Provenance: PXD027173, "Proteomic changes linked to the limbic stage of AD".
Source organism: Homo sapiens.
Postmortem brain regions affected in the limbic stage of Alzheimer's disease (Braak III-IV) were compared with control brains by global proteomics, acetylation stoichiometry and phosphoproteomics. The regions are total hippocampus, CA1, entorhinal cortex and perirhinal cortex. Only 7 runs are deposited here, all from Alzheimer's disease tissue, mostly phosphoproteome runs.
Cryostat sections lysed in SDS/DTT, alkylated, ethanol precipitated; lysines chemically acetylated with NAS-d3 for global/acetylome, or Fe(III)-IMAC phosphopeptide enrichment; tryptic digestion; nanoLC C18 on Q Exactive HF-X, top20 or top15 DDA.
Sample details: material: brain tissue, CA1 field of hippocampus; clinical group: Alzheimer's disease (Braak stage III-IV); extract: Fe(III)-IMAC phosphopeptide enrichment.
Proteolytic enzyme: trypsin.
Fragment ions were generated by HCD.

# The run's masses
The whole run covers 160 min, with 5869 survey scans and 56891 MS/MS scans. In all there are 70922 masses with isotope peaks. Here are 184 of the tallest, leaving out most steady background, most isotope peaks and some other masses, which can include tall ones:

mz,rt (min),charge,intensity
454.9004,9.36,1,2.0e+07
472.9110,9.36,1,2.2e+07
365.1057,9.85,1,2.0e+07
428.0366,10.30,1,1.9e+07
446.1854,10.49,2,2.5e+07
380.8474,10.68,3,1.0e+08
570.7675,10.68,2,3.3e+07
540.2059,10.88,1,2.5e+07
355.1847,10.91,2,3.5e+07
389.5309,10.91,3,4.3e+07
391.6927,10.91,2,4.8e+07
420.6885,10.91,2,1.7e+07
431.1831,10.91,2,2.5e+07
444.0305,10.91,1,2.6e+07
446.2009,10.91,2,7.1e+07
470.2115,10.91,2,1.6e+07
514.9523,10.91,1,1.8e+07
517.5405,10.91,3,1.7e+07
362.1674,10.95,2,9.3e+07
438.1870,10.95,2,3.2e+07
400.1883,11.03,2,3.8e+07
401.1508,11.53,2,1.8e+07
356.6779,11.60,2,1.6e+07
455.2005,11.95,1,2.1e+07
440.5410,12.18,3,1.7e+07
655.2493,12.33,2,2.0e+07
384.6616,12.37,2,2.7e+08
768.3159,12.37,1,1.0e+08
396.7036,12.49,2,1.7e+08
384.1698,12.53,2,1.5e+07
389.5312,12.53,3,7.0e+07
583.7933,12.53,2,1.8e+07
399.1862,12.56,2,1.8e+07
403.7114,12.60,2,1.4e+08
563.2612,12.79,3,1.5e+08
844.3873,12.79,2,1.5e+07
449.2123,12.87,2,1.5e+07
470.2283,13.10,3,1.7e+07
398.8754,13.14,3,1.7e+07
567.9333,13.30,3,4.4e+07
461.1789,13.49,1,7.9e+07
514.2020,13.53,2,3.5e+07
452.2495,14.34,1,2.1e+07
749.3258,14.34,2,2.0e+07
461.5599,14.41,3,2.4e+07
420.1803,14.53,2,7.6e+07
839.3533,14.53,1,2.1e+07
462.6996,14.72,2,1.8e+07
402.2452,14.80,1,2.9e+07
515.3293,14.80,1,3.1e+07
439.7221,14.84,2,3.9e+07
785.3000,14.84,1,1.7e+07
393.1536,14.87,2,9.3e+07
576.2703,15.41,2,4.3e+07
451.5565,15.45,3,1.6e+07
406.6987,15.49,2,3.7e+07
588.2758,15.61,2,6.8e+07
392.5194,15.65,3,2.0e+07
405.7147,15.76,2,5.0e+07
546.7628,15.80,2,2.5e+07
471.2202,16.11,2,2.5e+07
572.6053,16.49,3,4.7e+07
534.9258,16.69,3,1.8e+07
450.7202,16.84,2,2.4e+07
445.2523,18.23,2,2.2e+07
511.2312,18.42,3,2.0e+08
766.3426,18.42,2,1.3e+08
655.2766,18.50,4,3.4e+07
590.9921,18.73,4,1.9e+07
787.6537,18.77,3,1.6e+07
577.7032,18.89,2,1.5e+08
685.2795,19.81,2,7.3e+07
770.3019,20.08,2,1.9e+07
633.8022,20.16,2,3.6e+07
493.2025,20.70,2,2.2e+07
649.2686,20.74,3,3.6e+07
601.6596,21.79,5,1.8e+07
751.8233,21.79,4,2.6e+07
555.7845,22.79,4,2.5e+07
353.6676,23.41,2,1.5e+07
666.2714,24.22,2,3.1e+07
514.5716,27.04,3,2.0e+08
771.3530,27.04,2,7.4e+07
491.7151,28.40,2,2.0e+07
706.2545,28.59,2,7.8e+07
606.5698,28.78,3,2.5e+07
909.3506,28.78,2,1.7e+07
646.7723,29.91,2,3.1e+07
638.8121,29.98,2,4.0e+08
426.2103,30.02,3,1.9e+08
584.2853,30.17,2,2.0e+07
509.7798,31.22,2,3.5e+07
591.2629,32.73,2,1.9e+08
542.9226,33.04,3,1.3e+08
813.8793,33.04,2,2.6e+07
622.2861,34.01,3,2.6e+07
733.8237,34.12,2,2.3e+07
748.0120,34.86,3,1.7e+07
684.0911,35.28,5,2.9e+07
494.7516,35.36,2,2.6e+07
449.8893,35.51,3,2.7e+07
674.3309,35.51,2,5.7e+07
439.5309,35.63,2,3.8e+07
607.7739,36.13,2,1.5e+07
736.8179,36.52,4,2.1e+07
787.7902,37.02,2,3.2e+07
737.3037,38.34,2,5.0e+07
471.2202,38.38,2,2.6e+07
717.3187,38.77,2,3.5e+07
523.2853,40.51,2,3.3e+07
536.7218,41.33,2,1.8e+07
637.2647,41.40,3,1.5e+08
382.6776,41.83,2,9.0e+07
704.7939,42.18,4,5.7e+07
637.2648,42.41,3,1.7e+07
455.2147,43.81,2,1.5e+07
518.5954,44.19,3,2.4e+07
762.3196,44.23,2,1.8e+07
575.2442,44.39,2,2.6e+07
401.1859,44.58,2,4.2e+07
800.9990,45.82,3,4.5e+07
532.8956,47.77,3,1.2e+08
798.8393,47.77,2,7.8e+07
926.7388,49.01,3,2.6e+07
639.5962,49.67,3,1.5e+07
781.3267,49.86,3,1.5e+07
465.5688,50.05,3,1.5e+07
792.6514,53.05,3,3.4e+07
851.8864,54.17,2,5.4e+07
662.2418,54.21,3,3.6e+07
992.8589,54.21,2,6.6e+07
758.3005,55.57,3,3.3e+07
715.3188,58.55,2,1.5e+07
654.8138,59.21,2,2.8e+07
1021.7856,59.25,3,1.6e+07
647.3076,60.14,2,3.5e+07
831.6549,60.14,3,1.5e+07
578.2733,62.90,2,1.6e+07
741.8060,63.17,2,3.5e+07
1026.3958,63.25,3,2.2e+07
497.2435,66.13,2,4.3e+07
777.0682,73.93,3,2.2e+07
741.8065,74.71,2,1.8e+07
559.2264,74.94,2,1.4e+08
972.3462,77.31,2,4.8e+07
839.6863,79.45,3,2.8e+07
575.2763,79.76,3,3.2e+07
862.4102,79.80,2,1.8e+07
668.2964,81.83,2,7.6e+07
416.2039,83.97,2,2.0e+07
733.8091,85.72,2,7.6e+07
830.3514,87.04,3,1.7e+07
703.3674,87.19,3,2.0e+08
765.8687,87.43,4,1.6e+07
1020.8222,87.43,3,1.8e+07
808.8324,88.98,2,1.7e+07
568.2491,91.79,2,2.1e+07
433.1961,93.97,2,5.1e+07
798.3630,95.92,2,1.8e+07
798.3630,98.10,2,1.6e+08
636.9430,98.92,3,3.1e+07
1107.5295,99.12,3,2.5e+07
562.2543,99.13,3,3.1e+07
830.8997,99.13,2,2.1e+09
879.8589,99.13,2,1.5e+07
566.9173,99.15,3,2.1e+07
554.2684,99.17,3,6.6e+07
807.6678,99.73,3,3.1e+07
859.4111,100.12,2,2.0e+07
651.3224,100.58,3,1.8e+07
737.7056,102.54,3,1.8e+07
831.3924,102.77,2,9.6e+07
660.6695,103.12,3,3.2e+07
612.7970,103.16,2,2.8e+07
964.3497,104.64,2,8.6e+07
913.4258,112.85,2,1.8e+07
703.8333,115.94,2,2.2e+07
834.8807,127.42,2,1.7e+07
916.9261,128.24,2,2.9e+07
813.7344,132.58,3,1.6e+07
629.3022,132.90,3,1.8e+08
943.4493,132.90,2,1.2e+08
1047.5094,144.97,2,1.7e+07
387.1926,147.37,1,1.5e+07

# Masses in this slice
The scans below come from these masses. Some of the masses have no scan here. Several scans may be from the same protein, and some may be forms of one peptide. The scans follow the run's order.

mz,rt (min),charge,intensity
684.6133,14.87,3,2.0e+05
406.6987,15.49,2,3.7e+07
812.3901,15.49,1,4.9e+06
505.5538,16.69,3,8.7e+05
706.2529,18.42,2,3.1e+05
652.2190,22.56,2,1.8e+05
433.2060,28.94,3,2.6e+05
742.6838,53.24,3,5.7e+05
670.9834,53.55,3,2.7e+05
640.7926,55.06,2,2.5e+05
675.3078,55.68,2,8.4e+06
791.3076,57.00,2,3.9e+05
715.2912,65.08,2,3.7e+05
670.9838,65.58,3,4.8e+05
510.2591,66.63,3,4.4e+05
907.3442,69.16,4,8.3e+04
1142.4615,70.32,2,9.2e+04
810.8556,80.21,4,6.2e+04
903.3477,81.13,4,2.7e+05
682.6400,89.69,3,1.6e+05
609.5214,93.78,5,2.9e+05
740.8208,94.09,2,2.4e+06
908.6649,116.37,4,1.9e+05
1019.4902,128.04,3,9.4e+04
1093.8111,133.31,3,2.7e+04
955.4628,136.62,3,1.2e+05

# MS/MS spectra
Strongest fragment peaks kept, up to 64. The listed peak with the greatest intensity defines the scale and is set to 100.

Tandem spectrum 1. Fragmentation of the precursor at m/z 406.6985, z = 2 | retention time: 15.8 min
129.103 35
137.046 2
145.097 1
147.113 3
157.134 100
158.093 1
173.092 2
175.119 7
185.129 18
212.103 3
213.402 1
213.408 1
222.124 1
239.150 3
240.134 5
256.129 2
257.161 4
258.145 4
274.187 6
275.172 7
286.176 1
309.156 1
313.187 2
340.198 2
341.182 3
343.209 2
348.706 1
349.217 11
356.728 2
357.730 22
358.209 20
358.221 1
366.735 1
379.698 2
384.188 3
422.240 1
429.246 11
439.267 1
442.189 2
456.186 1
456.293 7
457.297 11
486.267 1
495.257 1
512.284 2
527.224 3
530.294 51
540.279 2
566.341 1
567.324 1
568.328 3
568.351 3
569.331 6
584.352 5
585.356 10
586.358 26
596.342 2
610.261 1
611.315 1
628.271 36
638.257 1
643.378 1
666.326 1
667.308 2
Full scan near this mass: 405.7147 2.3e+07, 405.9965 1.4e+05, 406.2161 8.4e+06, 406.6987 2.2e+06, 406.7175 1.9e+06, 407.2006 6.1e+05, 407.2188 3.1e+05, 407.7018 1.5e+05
Assigned peaks: 147.113 y(1), 275.172 y(3), 456.186 y(4), 527.224 y(5), 628.271 y(6), 185.129 b(2), 286.176 b(3), 129.103 y(1)-18, 257.161 y(3)-18, 258.145 y(3)-17, 358.209 y(4)-98, 429.246 y(5)-98, 530.294 y(6)-98, 610.261 y(6)-18, 157.134 a(2), 145.097 int AT-28, 173.092 int AT
Peptide: LATAT(+79.97)GAK
Match confidence: 98%
Next best: -

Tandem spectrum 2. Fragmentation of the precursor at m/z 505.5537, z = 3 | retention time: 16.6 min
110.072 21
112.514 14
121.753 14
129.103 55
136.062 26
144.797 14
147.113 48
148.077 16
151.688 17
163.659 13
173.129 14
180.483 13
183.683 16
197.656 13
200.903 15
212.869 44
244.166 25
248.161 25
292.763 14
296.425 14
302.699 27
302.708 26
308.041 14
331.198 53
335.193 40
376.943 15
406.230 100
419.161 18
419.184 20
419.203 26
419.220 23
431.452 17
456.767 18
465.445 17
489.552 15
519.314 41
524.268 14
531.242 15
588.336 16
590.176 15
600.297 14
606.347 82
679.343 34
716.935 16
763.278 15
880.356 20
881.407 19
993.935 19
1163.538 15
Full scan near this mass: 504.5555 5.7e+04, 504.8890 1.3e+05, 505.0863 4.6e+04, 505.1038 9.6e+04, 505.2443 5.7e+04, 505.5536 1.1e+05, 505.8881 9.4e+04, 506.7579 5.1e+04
Assigned peaks: 147.113 y(1), 248.161 y(2), 335.193 y(3), 406.230 y(4), 519.314 y(5), 606.347 y(6), 129.103 y(1)-18, 588.336 y(6)-18, 110.072 immonium H
Peptide: SSQHGGS(+79.97)STSLASTK
Match confidence: 30%
Next best: SSQHGGSS(+79.97)TSLASTK (25%); SS(+79.97)QHGGSSTSLASTK (15%); S(+79.97)SQHGGSSTSLASTK (15%)
The doubt is over which residue is modified.

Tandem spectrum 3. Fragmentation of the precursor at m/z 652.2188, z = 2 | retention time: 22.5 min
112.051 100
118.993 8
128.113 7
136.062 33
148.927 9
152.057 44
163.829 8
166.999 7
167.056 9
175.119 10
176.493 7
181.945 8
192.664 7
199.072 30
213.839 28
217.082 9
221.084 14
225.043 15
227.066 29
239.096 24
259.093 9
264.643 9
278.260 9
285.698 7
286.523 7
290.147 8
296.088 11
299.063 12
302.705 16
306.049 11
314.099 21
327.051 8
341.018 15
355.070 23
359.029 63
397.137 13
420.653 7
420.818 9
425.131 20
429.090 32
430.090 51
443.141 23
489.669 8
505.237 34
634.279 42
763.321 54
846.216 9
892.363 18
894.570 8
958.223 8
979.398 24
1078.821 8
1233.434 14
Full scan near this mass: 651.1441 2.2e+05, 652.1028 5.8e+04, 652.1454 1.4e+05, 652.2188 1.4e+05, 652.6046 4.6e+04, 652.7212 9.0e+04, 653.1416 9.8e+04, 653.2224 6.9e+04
Assigned peaks: 175.119 y(1), 290.147 y(2), 505.237 y(4), 634.279 y(5), 763.321 y(6), 892.363 y(7), 979.398 y(8), 227.066 b(2)-98, 314.099 b(3)-98, 443.141 b(4)-98
Peptide: (+42.01)-S(+79.97)DSEEESQDR
Match confidence: 98%
Next best: -

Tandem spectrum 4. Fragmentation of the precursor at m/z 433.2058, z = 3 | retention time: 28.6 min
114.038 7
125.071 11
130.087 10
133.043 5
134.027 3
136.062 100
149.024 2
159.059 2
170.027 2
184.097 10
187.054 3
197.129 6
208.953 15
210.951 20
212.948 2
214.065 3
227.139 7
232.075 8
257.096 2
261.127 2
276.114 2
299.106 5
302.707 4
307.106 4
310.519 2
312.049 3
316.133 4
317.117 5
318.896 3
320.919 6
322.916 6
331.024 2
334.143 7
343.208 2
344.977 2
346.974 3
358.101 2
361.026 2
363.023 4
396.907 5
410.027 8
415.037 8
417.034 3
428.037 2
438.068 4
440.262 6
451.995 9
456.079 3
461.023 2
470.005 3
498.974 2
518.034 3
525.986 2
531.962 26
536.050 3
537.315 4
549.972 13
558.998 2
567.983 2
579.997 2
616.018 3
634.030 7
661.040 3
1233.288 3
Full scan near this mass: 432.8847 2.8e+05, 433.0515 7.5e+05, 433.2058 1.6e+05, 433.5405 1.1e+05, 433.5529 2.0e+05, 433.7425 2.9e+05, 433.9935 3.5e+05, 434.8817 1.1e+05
Assigned peaks: 343.208 y(3), 440.262 y(4), 537.315 y(5)
Peptide: QLTNHS(+79.97)PPAPR
Match confidence: 85%
Next best: -

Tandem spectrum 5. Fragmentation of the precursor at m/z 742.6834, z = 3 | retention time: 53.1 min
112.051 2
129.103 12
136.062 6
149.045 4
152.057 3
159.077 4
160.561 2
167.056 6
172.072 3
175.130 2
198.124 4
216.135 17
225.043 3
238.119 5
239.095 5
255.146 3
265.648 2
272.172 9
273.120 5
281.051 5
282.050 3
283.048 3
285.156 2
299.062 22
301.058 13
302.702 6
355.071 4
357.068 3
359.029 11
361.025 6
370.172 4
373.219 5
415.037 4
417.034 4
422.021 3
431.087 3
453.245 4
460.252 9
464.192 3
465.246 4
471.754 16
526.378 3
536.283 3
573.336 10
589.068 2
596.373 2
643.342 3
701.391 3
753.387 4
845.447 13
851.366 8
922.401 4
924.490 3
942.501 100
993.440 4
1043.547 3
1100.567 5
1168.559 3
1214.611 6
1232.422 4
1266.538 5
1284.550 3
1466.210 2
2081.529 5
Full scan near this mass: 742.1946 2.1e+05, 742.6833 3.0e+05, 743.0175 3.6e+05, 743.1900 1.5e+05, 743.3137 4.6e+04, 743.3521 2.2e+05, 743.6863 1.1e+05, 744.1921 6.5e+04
Assigned peaks: 272.172 y(2), 373.219 y(3), 460.252 y(4), 573.336 y(5), 701.391 y(6), 845.447 y(8), 942.501 y(9), 471.754 y(9)^2, 1043.547 y(10), 1100.567 y(11), 1214.611 y(12), 216.135 b(2), 1284.550 b(13), 255.146 y(2)-17, 924.490 y(9)-18, 198.124 b(2)-18, 285.156 b(3)-98, 453.245 b(5)-98, 1266.538 b(13)-18, 159.077 int AS, 172.072 int NG, 273.120 int NGT, 370.172 int NGTP, 464.192 int KS(+79.97)PA
Peptide: SKS(+79.97)PASTSSVNGTPGSQLSTPR
Match confidence: 70%
Next best: SKSPASTSS(+79.97)VNGTPGSQLSTPR (10%); SKSPAS(+79.97)TSSVNGTPGSQLSTPR (5%); SKSPASTS(+79.97)SVNGTPGSQLSTPR (5%)
The doubt is over which residue is modified.

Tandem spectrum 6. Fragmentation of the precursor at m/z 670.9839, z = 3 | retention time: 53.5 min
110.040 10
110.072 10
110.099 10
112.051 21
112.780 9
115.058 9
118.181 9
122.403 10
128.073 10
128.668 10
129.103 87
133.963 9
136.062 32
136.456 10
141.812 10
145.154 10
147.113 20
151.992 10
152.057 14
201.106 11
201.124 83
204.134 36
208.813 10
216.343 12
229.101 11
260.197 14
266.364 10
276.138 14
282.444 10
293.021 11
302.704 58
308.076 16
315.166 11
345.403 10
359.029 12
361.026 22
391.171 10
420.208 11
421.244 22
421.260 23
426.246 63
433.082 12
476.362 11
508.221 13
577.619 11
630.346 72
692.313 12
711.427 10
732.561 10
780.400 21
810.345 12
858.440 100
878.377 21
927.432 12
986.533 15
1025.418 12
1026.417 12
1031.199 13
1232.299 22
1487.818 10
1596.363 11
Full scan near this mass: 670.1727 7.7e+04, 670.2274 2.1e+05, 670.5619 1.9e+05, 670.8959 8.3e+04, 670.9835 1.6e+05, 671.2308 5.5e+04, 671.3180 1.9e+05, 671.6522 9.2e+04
Assigned peaks: 147.113 y(1), 204.134 y(2), 420.208 y(4), 630.346 y(6), 858.440 y(8), 986.533 y(9), 692.313 b(6), 878.377 b(8), 1025.418 b(9), 129.103 y(1)-18, 315.166 y(3)-18, 426.246 b(4)-98, 780.400 b(8)-98, 927.432 b(9)-98, 1026.417 b(9) isotope
Peptide: SRLS(+79.97)PAGEM(+15.99)KPMPLSEGK
Match confidence: 85%
Next best: S(+79.97)RLSPAGEM(+15.99)KPMPLSEGK (15%)
The doubt is over which residue is modified.

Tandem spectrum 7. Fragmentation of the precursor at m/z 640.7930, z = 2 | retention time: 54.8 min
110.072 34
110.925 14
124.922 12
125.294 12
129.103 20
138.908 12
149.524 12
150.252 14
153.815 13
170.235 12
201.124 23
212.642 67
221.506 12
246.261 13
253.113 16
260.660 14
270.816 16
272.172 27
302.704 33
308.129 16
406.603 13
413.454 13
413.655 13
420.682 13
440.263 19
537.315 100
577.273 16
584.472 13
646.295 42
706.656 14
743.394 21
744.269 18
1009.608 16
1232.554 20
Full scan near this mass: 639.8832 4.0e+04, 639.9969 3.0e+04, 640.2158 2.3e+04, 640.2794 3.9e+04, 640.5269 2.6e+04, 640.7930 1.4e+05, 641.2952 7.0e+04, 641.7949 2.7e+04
Assigned peaks: 272.172 y(2), 440.263 y(4), 537.315 y(5), 577.273 b(5), 744.269 b(6), 743.394 y(7)-98, 646.295 b(6)-98, 110.072 immonium H
Peptide: (-17.03)-QLTNHS(+79.97)PPAPR
Match confidence: 99%
Next best: -

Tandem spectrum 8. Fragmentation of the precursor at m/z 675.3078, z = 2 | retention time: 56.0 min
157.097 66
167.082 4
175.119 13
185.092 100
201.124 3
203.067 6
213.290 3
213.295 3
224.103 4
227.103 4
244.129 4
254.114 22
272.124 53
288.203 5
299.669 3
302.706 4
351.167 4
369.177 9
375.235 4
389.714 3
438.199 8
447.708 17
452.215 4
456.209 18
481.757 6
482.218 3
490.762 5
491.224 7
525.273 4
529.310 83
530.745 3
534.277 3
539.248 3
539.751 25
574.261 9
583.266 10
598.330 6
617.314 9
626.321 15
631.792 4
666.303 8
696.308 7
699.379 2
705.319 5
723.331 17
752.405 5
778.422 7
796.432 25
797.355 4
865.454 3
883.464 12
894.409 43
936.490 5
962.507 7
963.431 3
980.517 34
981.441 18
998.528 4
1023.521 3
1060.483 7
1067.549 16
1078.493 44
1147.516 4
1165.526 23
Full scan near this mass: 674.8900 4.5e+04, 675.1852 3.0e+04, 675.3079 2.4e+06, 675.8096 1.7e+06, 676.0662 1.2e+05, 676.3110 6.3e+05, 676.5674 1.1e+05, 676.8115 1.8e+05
Assigned peaks: 175.119 y(1), 288.203 y(2), 375.235 y(3), 529.310 y(5), 696.308 y(6), 797.355 y(7), 894.409 y(8), 447.708 y(8)^2, 981.441 y(9), 491.224 y(9)^2, 1078.493 y(10), 539.751 y(10)^2, 1165.526 y(11), 583.266 y(11)^2, 631.792 y(12)^2, 185.092 b(2), 272.124 b(3), 369.177 b(4), 456.209 b(5), 598.330 y(6)-98, 299.669 y(6)-98^2, 699.379 y(7)-98, 796.432 y(8)-98, 883.464 y(9)-98, 963.431 y(9)-18, 482.218 y(9)-18^2, 980.517 y(10)-98, 1060.483 y(10)-18, 490.762 y(10)-98^2, 530.745 y(10)-18^2, 1067.549 y(11)-98, 1147.516 y(11)-18, 534.277 y(11)-98^2, 574.261 y(11)-18^2, 167.082 b(2)-18, 254.114 b(3)-18, 351.167 b(4)-18, 438.199 b(5)-18, 723.331 b(8)-98, 157.097 a(2), 244.129 a(3), 626.321 precursor-98^2, 666.303 precursor-18^2, 201.124 int SL
Peptide: SPSPSPTS(+79.97)PGSLR
Match confidence: 99%
Next best: -

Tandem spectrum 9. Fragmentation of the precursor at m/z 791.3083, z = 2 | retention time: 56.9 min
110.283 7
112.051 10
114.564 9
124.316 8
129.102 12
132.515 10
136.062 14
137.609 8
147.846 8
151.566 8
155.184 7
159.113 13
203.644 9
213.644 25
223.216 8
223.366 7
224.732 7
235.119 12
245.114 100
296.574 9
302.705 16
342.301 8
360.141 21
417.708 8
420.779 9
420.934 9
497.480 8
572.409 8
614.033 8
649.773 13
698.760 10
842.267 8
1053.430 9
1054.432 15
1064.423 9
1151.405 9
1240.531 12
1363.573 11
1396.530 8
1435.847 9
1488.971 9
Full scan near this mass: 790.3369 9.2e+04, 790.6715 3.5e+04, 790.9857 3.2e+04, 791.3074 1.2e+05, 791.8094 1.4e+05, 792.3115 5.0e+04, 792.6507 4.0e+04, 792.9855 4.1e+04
Assigned peaks: 245.114 y(2), 360.141 y(3), 1064.423 y(9)-17, 649.773 y(11)-17^2
Peptide: S(+79.97)VPHFSDEDKDPE
Match confidence: 35%
Next best: SVPHFS(+79.97)DEDKDPE (25%)
The doubt is over which residue is modified.

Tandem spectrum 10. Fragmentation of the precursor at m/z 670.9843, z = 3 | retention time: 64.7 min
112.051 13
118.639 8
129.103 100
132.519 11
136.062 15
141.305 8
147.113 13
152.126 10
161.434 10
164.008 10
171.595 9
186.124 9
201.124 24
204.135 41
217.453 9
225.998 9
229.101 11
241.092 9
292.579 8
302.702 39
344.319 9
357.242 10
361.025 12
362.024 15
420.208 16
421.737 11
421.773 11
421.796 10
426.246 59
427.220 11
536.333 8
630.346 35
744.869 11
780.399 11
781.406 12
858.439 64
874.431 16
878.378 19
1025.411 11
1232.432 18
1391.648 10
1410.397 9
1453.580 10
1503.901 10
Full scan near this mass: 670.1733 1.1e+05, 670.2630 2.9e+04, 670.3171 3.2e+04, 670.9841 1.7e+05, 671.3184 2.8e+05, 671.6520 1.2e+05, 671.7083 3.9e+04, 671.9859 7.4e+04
The same precursor as scan 6, but 11 min later. Shared peaks include scan 6's b(8), b(9), y(1), y(2), y(4), y(6) and y(8).
Assigned peaks: 147.113 y(1), 204.135 y(2), 420.208 y(4), 630.346 y(6), 858.439 y(8), 878.378 b(8), 1025.411 b(9), 129.103 y(1)-18, 186.124 y(2)-18, 426.246 b(4)-98, 780.399 b(8)-98, 427.220 int PLSE
Peptide: SRLS(+79.97)PAGEM(+15.99)KPMPLSEGK
Match confidence: 75%
Next best: S(+79.97)RLSPAGEM(+15.99)KPMPLSEGK (10%)
The doubt is over which residue is modified.

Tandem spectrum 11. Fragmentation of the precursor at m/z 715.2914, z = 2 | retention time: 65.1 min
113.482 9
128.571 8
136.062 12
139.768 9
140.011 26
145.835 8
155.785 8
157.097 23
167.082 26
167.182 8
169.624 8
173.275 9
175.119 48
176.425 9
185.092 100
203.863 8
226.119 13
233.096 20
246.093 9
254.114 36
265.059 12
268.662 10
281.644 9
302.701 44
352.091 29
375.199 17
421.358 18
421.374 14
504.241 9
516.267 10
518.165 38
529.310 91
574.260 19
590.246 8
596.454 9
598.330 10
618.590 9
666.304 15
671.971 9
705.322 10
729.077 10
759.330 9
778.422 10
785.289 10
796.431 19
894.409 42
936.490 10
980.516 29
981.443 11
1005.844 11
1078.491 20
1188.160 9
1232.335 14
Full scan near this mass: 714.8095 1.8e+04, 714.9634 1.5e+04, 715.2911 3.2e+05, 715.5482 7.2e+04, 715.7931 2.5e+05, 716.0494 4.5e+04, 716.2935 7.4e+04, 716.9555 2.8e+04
Relative to scan 8, the neutral mass is about 79.97 Da heavier. The peaks in common include that scan's b(2), y(1), y(5), y(8), y(9) and y(10). Shifted by that mass: that scan's b(3) to 352.091.
Assigned peaks: 175.119 y(1), 529.310 y(5), 894.409 y(8), 981.443 y(9), 1078.491 y(10), 185.092 b(2), 352.091 b(3), 598.330 y(6)-98, 796.431 y(8)-98, 980.516 y(10)-98, 574.260 y(11)-98^2, 167.082 b(2)-18, 254.114 b(3)-98, 518.165 b(5)-18, 157.097 a(2), 666.304 precursor-98^2, 265.059 int PS(+79.97)
Peptide: SPS(+79.97)PSPTS(+79.97)PGSLR
Match confidence: 85%
Next best: S(+79.97)PSPSPTS(+79.97)PGSLR (10%)
The doubt is over which residue is modified.

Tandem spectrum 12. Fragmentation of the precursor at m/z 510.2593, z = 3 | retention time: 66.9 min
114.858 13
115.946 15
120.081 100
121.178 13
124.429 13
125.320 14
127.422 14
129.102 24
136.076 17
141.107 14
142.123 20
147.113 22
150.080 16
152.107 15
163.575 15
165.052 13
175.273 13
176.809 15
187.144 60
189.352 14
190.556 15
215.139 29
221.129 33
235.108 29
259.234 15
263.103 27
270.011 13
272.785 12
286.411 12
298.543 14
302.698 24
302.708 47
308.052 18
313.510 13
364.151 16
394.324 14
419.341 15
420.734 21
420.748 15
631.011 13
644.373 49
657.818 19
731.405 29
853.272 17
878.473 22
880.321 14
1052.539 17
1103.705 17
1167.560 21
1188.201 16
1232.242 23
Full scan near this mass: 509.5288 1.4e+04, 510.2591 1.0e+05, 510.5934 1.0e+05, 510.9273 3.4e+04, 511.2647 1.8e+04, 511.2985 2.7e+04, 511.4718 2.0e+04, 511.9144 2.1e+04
Assigned peaks: 147.113 y(1), 644.373 y(6), 731.405 y(7), 878.473 y(8), 1052.539 y(10), 1167.560 y(11), 657.818 y(12)^2, 215.139 b(2), 129.102 y(1)-18, 187.144 a(2), 364.151 int TFD, 120.081 immonium F
Peptide: LTFDSSFSPNTGKK
Match confidence: 99%
Next best: -

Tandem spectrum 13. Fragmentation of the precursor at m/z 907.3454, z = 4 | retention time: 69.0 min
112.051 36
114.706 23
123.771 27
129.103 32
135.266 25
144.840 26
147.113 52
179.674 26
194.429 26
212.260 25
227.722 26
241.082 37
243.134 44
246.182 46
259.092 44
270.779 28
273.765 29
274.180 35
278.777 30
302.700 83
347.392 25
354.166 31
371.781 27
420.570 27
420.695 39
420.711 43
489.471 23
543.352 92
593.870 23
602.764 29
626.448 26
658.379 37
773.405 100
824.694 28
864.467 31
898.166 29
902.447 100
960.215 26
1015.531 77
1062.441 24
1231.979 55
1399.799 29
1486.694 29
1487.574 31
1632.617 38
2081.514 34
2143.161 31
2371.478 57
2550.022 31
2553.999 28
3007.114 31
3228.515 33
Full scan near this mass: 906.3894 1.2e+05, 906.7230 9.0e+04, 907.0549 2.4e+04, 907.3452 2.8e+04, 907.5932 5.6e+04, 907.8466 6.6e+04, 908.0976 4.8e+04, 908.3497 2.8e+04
Assigned peaks: 147.113 y(1), 246.182 y(2), 543.352 y(5), 658.379 y(6), 773.405 y(7), 902.447 y(8), 1015.531 y(9), 129.103 y(1)-18
Peptide: VDEEDS(+79.97)DEESHHDEM(+15.99)SEQEEELEDDPTVVK
Match confidence: 20%
Next best: VDEEDSDEESHHDEM(+15.99)S(+79.97)EQEEELEDDPTVVK (20%); VDEEDSDEES(+79.97)HHDEM(+15.99)SEQEEELEDDPTVVK (20%)
The doubt is over which residue is modified.

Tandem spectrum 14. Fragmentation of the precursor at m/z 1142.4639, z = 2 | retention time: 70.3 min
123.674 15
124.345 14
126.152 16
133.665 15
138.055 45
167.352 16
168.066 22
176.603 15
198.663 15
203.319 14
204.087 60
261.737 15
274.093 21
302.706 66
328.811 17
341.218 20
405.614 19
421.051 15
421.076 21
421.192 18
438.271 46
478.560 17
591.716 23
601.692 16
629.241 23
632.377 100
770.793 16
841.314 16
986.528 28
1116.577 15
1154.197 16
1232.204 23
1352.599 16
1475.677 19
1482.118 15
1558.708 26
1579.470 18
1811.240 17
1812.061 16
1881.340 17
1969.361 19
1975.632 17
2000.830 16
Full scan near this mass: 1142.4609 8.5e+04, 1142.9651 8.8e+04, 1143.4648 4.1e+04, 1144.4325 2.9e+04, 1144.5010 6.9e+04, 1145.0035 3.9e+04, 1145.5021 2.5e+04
Assigned peaks: 341.218 y(3), 438.271 y(4), 632.377 y(6), 986.528 y(10), 629.241 b(6)
Peptide: DDPSDVT(+79.97)DEDEGPAEPPPPPK
Match confidence: 85%
Next best: -

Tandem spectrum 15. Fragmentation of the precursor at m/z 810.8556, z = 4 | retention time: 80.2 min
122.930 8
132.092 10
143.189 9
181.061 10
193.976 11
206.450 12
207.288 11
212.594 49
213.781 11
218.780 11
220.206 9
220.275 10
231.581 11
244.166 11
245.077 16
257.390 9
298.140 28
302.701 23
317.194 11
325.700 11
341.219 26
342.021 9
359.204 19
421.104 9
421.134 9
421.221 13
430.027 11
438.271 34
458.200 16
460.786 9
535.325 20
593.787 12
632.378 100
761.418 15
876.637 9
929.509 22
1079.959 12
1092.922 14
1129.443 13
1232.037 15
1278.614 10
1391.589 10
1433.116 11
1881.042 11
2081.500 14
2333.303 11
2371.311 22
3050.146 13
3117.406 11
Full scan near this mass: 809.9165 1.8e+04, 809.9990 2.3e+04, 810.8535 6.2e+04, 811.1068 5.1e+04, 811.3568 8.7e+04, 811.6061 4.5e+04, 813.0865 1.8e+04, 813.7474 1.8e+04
Relative to scan 14, the neutral mass is about 956.48 Da heavier. Shared peaks include that scan's y(3), y(4) and y(6).
Assigned peaks: 244.166 y(2), 341.219 y(3), 438.271 y(4), 535.325 y(5), 632.378 y(6), 761.418 y(7), 929.509 y(9), 458.200 b(4), 298.140 int PAE
Peptide: RADDFPVRDDPS(+79.97)DVTDEDEGPAEPPPPPK
Match confidence: 60%
Next best: RADDFPVRDDPSDVT(+79.97)DEDEGPAEPPPPPK (30%)
The doubt is over which residue is modified.

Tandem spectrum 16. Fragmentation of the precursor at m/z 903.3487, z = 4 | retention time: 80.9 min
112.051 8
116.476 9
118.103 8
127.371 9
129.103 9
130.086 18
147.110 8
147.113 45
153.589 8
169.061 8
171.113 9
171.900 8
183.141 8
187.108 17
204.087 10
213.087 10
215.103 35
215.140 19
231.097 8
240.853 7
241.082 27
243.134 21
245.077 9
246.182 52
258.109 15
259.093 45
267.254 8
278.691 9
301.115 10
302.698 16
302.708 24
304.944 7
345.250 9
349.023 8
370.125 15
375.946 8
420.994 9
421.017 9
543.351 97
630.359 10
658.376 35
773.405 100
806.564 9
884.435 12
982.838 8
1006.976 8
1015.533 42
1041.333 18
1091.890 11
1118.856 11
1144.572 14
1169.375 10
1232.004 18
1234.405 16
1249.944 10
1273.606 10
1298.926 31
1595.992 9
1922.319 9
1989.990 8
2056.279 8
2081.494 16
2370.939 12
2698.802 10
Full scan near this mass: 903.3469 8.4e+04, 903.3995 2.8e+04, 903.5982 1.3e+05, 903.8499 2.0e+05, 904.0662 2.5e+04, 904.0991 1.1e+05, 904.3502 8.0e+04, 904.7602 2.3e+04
Assigned peaks: 147.113 y(1), 246.182 y(2), 345.250 y(3), 543.351 y(5), 658.376 y(6), 773.405 y(7), 1015.533 y(9), 1144.572 y(10), 1273.606 y(11), 215.103 b(2), 1169.375 b(19)^2, 129.103 y(1)-18, 130.086 y(1)-17, 215.140 y(4)-17^2, 884.435 y(8)-18, 187.108 a(2), 213.087 int DP, 231.097 int EE-28, 241.082 int EE-18, 243.134 int EL, 245.077 int DE, 258.109 int EQ, 259.093 int EE
Peptide: VDEEDSDEESHHDEMS(+79.97)EQEEELEDDPTVVK
Match confidence: 35%
Next best: VDEEDS(+79.97)DEESHHDEMSEQEEELEDDPTVVK (30%); VDEEDSDEES(+79.97)HHDEMSEQEEELEDDPTVVK (25%)
The doubt is over which residue is modified.

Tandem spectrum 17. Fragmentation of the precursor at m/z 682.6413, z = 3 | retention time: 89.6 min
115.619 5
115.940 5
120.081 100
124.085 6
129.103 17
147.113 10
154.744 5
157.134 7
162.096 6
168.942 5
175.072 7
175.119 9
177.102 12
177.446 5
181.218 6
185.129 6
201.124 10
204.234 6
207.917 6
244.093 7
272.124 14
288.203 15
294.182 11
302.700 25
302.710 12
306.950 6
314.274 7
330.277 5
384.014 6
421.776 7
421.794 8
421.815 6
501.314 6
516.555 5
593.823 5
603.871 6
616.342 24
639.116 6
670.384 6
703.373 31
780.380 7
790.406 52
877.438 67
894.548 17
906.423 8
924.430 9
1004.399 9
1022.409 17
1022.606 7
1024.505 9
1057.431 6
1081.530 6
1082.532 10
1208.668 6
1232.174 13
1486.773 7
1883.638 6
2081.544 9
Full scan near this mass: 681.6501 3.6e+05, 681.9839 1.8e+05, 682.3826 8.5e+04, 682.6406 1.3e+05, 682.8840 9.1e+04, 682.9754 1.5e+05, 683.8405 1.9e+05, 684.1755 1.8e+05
Assigned peaks: 175.119 y(1), 288.203 y(2), 501.314 y(4), 616.342 y(5), 703.373 y(6), 790.406 y(7), 877.438 y(8), 1024.505 y(9), 1081.530 y(10), 185.129 b(2), 1022.409 b(9), 780.380 b(7)-98, 924.430 b(9)-98, 1004.399 b(9)-18, 157.134 a(2), 175.072 int SS, 120.081 immonium F
Peptide: LAQHNS(+79.97)FSGFSSSDNVLR
Match confidence: 95%
Next best: LAQHNSFS(+79.97)GFSSSDNVLR (5%)
The doubt is over which residue is modified.

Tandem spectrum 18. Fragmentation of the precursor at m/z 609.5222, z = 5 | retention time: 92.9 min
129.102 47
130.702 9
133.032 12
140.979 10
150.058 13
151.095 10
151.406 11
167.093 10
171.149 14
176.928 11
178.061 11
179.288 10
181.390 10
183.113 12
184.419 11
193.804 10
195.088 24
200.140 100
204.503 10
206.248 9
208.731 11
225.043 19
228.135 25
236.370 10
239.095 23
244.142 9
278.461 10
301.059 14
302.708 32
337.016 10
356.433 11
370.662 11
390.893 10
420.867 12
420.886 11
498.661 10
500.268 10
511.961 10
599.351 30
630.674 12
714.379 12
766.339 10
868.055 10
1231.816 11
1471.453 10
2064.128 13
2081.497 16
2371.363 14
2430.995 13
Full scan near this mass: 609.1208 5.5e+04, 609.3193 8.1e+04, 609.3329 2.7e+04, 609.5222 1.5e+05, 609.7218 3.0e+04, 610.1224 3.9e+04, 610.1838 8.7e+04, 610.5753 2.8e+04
Assigned peaks: -
Peptide: none found

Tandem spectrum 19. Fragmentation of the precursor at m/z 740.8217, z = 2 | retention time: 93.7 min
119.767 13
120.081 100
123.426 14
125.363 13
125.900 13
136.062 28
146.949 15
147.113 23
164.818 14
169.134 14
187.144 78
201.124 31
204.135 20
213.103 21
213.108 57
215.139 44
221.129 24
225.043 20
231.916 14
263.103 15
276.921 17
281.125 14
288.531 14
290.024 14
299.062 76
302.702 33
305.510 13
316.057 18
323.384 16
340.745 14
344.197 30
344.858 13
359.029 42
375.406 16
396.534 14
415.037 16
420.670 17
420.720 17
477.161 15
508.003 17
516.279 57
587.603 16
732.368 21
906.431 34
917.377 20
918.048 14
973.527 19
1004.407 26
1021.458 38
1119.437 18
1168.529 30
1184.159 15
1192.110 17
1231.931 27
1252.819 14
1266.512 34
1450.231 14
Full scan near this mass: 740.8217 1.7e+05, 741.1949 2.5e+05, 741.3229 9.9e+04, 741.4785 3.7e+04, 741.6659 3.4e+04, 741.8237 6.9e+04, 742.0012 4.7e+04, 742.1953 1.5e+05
Compared with scan 12, the neutral mass is about 48.13 Da lighter. Shared peaks include scan 12's b(2) and y(1). Shifted by that mass: scan 12's y(10) to 1004.407 (y(9) here), y(11) to 1119.437 (y(10) here).
Assigned peaks: 147.113 y(1), 204.135 y(2), 516.279 y(5), 917.377 y(8), 1004.407 y(9), 1119.437 y(10), 1266.512 y(11), 215.139 b(2), 732.368 y(7)-98, 906.431 y(9)-98, 1021.458 y(10)-98, 1168.529 y(11)-98, 344.197 b(3)-18, 187.144 a(2), 263.103 int FD, 120.081 immonium F
Peptide: LTFDSSFS(+79.97)PNTGK
Match confidence: 98%
Next best: -

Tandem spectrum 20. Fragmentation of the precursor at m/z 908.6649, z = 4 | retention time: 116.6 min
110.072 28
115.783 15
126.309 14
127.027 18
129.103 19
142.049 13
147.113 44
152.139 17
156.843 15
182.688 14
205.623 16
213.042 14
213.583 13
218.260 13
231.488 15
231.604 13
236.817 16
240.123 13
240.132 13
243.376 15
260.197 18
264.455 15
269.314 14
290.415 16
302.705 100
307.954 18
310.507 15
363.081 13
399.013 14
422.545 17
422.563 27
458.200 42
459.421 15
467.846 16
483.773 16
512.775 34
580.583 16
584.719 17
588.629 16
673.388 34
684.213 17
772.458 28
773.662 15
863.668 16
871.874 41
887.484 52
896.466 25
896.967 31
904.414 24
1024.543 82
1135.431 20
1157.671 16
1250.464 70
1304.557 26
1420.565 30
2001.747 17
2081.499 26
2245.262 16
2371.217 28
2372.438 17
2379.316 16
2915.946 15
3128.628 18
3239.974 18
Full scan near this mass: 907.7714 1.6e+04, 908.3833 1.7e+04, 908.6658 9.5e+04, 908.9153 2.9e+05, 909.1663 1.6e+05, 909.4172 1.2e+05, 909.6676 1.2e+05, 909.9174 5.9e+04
Assigned peaks: 147.113 y(1), 260.197 y(2), 673.388 y(7), 772.458 y(8), 887.484 y(9), 1024.543 y(10), 512.775 y(10)^2, 896.466 y(17)^2, 458.200 b(4), 1135.431 b(11), 1250.464 b(12), 1420.565 b(14), 1304.557 b(24)^2, 129.103 y(1)-18, 871.874 b(17)-98^2, 904.414 precursor-17^4, 110.072 immonium H, 896.967 y(17)^2 isotope
Peptide: RGEDAGMSSEDDGLPRS(+79.97)PPEMSLLHDVGPGTTIK
Match confidence: 90%
Next best: -

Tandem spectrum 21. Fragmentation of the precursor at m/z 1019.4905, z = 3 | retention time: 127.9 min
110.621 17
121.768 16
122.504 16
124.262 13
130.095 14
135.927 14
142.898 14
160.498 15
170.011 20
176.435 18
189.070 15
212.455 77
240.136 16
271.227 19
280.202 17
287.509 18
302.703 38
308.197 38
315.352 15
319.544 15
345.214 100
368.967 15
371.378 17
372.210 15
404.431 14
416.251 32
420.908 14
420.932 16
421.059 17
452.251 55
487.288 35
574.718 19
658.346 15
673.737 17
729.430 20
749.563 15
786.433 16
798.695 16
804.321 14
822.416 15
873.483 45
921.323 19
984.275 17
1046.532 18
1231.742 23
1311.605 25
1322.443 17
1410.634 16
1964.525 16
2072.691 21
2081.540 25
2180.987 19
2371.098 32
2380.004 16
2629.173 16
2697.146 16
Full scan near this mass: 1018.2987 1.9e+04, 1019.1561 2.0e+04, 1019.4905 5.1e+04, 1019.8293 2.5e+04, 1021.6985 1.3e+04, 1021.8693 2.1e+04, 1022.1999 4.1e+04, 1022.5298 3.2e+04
Assigned peaks: 345.214 y(3), 416.251 y(4), 487.288 y(5), 786.433 y(8), 452.251 b(5), 873.483 b(10), 240.136 int AAP, 308.197 int PPL
Peptide: GSPPLPAGPVPSQDITLS(+79.97)SEEEAEVAAPTK at M+2
Match confidence: 25%
Next best: GSPPLPAGPVPSQDITLSS(+79.97)EEEAEVAAPTK at M+2 (25%)
The doubt is over which residue is modified.

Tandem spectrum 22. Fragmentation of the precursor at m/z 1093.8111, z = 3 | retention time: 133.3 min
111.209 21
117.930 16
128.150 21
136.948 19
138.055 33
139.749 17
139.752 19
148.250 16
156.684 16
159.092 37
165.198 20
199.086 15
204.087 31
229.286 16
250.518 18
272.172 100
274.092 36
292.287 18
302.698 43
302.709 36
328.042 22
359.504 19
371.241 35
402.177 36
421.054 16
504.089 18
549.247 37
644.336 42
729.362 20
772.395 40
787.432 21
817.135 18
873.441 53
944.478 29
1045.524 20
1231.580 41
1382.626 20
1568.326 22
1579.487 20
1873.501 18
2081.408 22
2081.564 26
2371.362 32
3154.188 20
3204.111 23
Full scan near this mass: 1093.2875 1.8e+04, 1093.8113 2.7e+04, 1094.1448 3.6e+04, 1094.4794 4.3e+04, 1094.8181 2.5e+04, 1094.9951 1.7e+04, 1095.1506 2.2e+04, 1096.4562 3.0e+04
Assigned peaks: 272.172 y(2), 371.241 y(3), 644.336 y(6), 772.395 y(8), 873.441 y(9), 944.478 y(10), 1045.524 y(11), 402.177 b(4), 549.247 b(5), 159.092 immonium W
Peptide: SGAWFFGSGPQQTSQDGTLS(+79.97)DTATGAGSEVPR
Match confidence: 45%
Next best: SGAWFFGS(+79.97)GPQQTSQDGTLSDTATGAGSEVPR (15%); SGAWFFGSGPQQTSQDGT(+79.97)LSDTATGAGSEVPR (15%); SGAWFFGSGPQQTS(+79.97)QDGTLSDTATGAGSEVPR (10%)
The doubt is over which residue is modified.

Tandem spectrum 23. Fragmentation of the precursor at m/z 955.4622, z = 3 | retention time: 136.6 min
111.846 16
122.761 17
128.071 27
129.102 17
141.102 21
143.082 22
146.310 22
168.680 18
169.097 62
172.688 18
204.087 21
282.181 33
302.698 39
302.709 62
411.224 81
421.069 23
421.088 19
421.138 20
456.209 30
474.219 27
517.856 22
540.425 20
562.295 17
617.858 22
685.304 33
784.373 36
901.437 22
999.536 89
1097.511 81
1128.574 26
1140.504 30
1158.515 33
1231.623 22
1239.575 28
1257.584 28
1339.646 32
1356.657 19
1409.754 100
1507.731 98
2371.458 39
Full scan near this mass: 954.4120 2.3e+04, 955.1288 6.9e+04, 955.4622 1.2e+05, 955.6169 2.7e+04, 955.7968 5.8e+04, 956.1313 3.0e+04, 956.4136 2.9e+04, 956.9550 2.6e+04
Assigned peaks: 1097.511 y(9), 1339.646 y(11), 1507.731 y(13), 143.082 b(2), 474.219 b(5), 1158.515 b(11), 1257.584 b(12), 1356.657 b(13), 129.102 y(1)-18, 999.536 y(9)-98, 1128.574 y(10)-98, 1409.754 y(13)-98, 456.209 b(5)-18, 1140.504 b(11)-18, 1239.575 b(12)-18, 141.102 int PA-28, 169.097 int PA, 282.181 int PAL, 411.224 int PALE, 685.304 int PTEVEE
Peptide: AATTEPTEVEEVVPALEPTETLLS(+79.97)EK at M+1
Match confidence: 55%
Next best: AATTEPTEVEEVVPALEPTET(+79.97)LLSEK at M+1 (30%)
The doubt is over which residue is modified.

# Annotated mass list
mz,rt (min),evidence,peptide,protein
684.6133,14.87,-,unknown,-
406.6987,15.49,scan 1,LATAT(+79.97)GAK,WDR11
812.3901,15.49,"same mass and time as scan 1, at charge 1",LATAT(+79.97)GAK,WDR11
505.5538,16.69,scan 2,SSQHGGS(+79.97)STSLASTK (site uncertain),DCLK1
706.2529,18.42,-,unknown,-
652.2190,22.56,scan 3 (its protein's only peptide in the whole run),(+42.01)-S(+79.97)DSEEESQDR,RAB28 (rests on one peptide)
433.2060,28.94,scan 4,QLTNHS(+79.97)PPAPR,RIMS1
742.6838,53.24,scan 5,SKS(+79.97)PASTSSVNGTPGSQLSTPR (site uncertain),DCLK1
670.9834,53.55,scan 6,SRLS(+79.97)PAGEM(+15.99)KPMPLSEGK (site uncertain),BCL2L13
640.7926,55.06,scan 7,(-17.03)-QLTNHS(+79.97)PPAPR,RIMS1
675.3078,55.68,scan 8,SPSPSPTS(+79.97)PGSLR,DCLK1
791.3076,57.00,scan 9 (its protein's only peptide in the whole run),S(+79.97)VPHFSDEDKDPE (only a guess),"SCG5 (or a close relative), if the peptide is right (rests on one peptide)"
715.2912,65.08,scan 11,SPS(+79.97)PSPTS(+79.97)PGSLR (site uncertain),DCLK1
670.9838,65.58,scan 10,SRLS(+79.97)PAGEM(+15.99)KPMPLSEGK (site uncertain),BCL2L13
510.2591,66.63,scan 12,LTFDSSFSPNTGKK,VDAC1
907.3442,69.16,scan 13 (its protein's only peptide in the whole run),VDEEDS(+79.97)DEESHHDEM(+15.99)SEQEEELEDDPTVVK (only a guess),"MTRES1, if the peptide is right (rests on one peptide)"
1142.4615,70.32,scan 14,DDPSDVT(+79.97)DEDEGPAEPPPPPK,RABL6
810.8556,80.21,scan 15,RADDFPVRDDPS(+79.97)DVTDEDEGPAEPPPPPK (site uncertain),RABL6
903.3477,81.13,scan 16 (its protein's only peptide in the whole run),VDEEDSDEESHHDEMS(+79.97)EQEEELEDDPTVVK (site uncertain),MTRES1 (rests on one peptide)
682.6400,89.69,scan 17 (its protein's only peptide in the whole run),LAQHNS(+79.97)FSGFSSSDNVLR (site uncertain),RFTN2 (rests on one peptide)
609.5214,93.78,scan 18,unknown,-
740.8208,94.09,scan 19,LTFDSSFS(+79.97)PNTGK,VDAC1
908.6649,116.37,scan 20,RGEDAGMSSEDDGLPRS(+79.97)PPEMSLLHDVGPGTTIK,CRACDL
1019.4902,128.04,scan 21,GSPPLPAGPVPSQDITLS(+79.97)SEEEAEVAAPTK at M+2 (only a guess),"RABL6, if the peptide is right"
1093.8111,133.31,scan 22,SGAWFFGSGPQQTSQDGTLS(+79.97)DTATGAGSEVPR (site uncertain),RIMS1
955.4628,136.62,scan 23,AATTEPTEVEEVVPALEPTETLLS(+79.97)EK at M+1 (site uncertain),BCL2L13

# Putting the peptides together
- Scans 2, 5, 8 and 11: 3 peptides of Serine/threonine-protein kinase DCLK1 (DCLK1, O15075). These scans cover residues 305-326, 330-342 and 346-360 of its 740 residues.
- Scans 4, 7 and 22: 2 peptides of Regulating synaptic membrane exocytosis protein 1 (RIMS1, Q86UR5). These scans cover residues 175-206 and 443-453 of its 1692 residues.
- Scans 6, 10 and 23: 2 peptides of Bcl-2-like protein 13 (BCL2L13, Q9BXK5). These scans cover residues 387-412 and 441-458 of its 485 residues.
- Scans 12 and 19: 2 peptides of Non-selective voltage-gated ion channel VDAC1 (VDAC1, P21796). These scans cover residues 97-110 of its 283 residues.
- Scans 14 and 15: 2 peptides of Rab-like protein 6 (RABL6, Q3YEC7). These scans cover residues 585-613 of its 729 residues. Scan 21 may belong here too.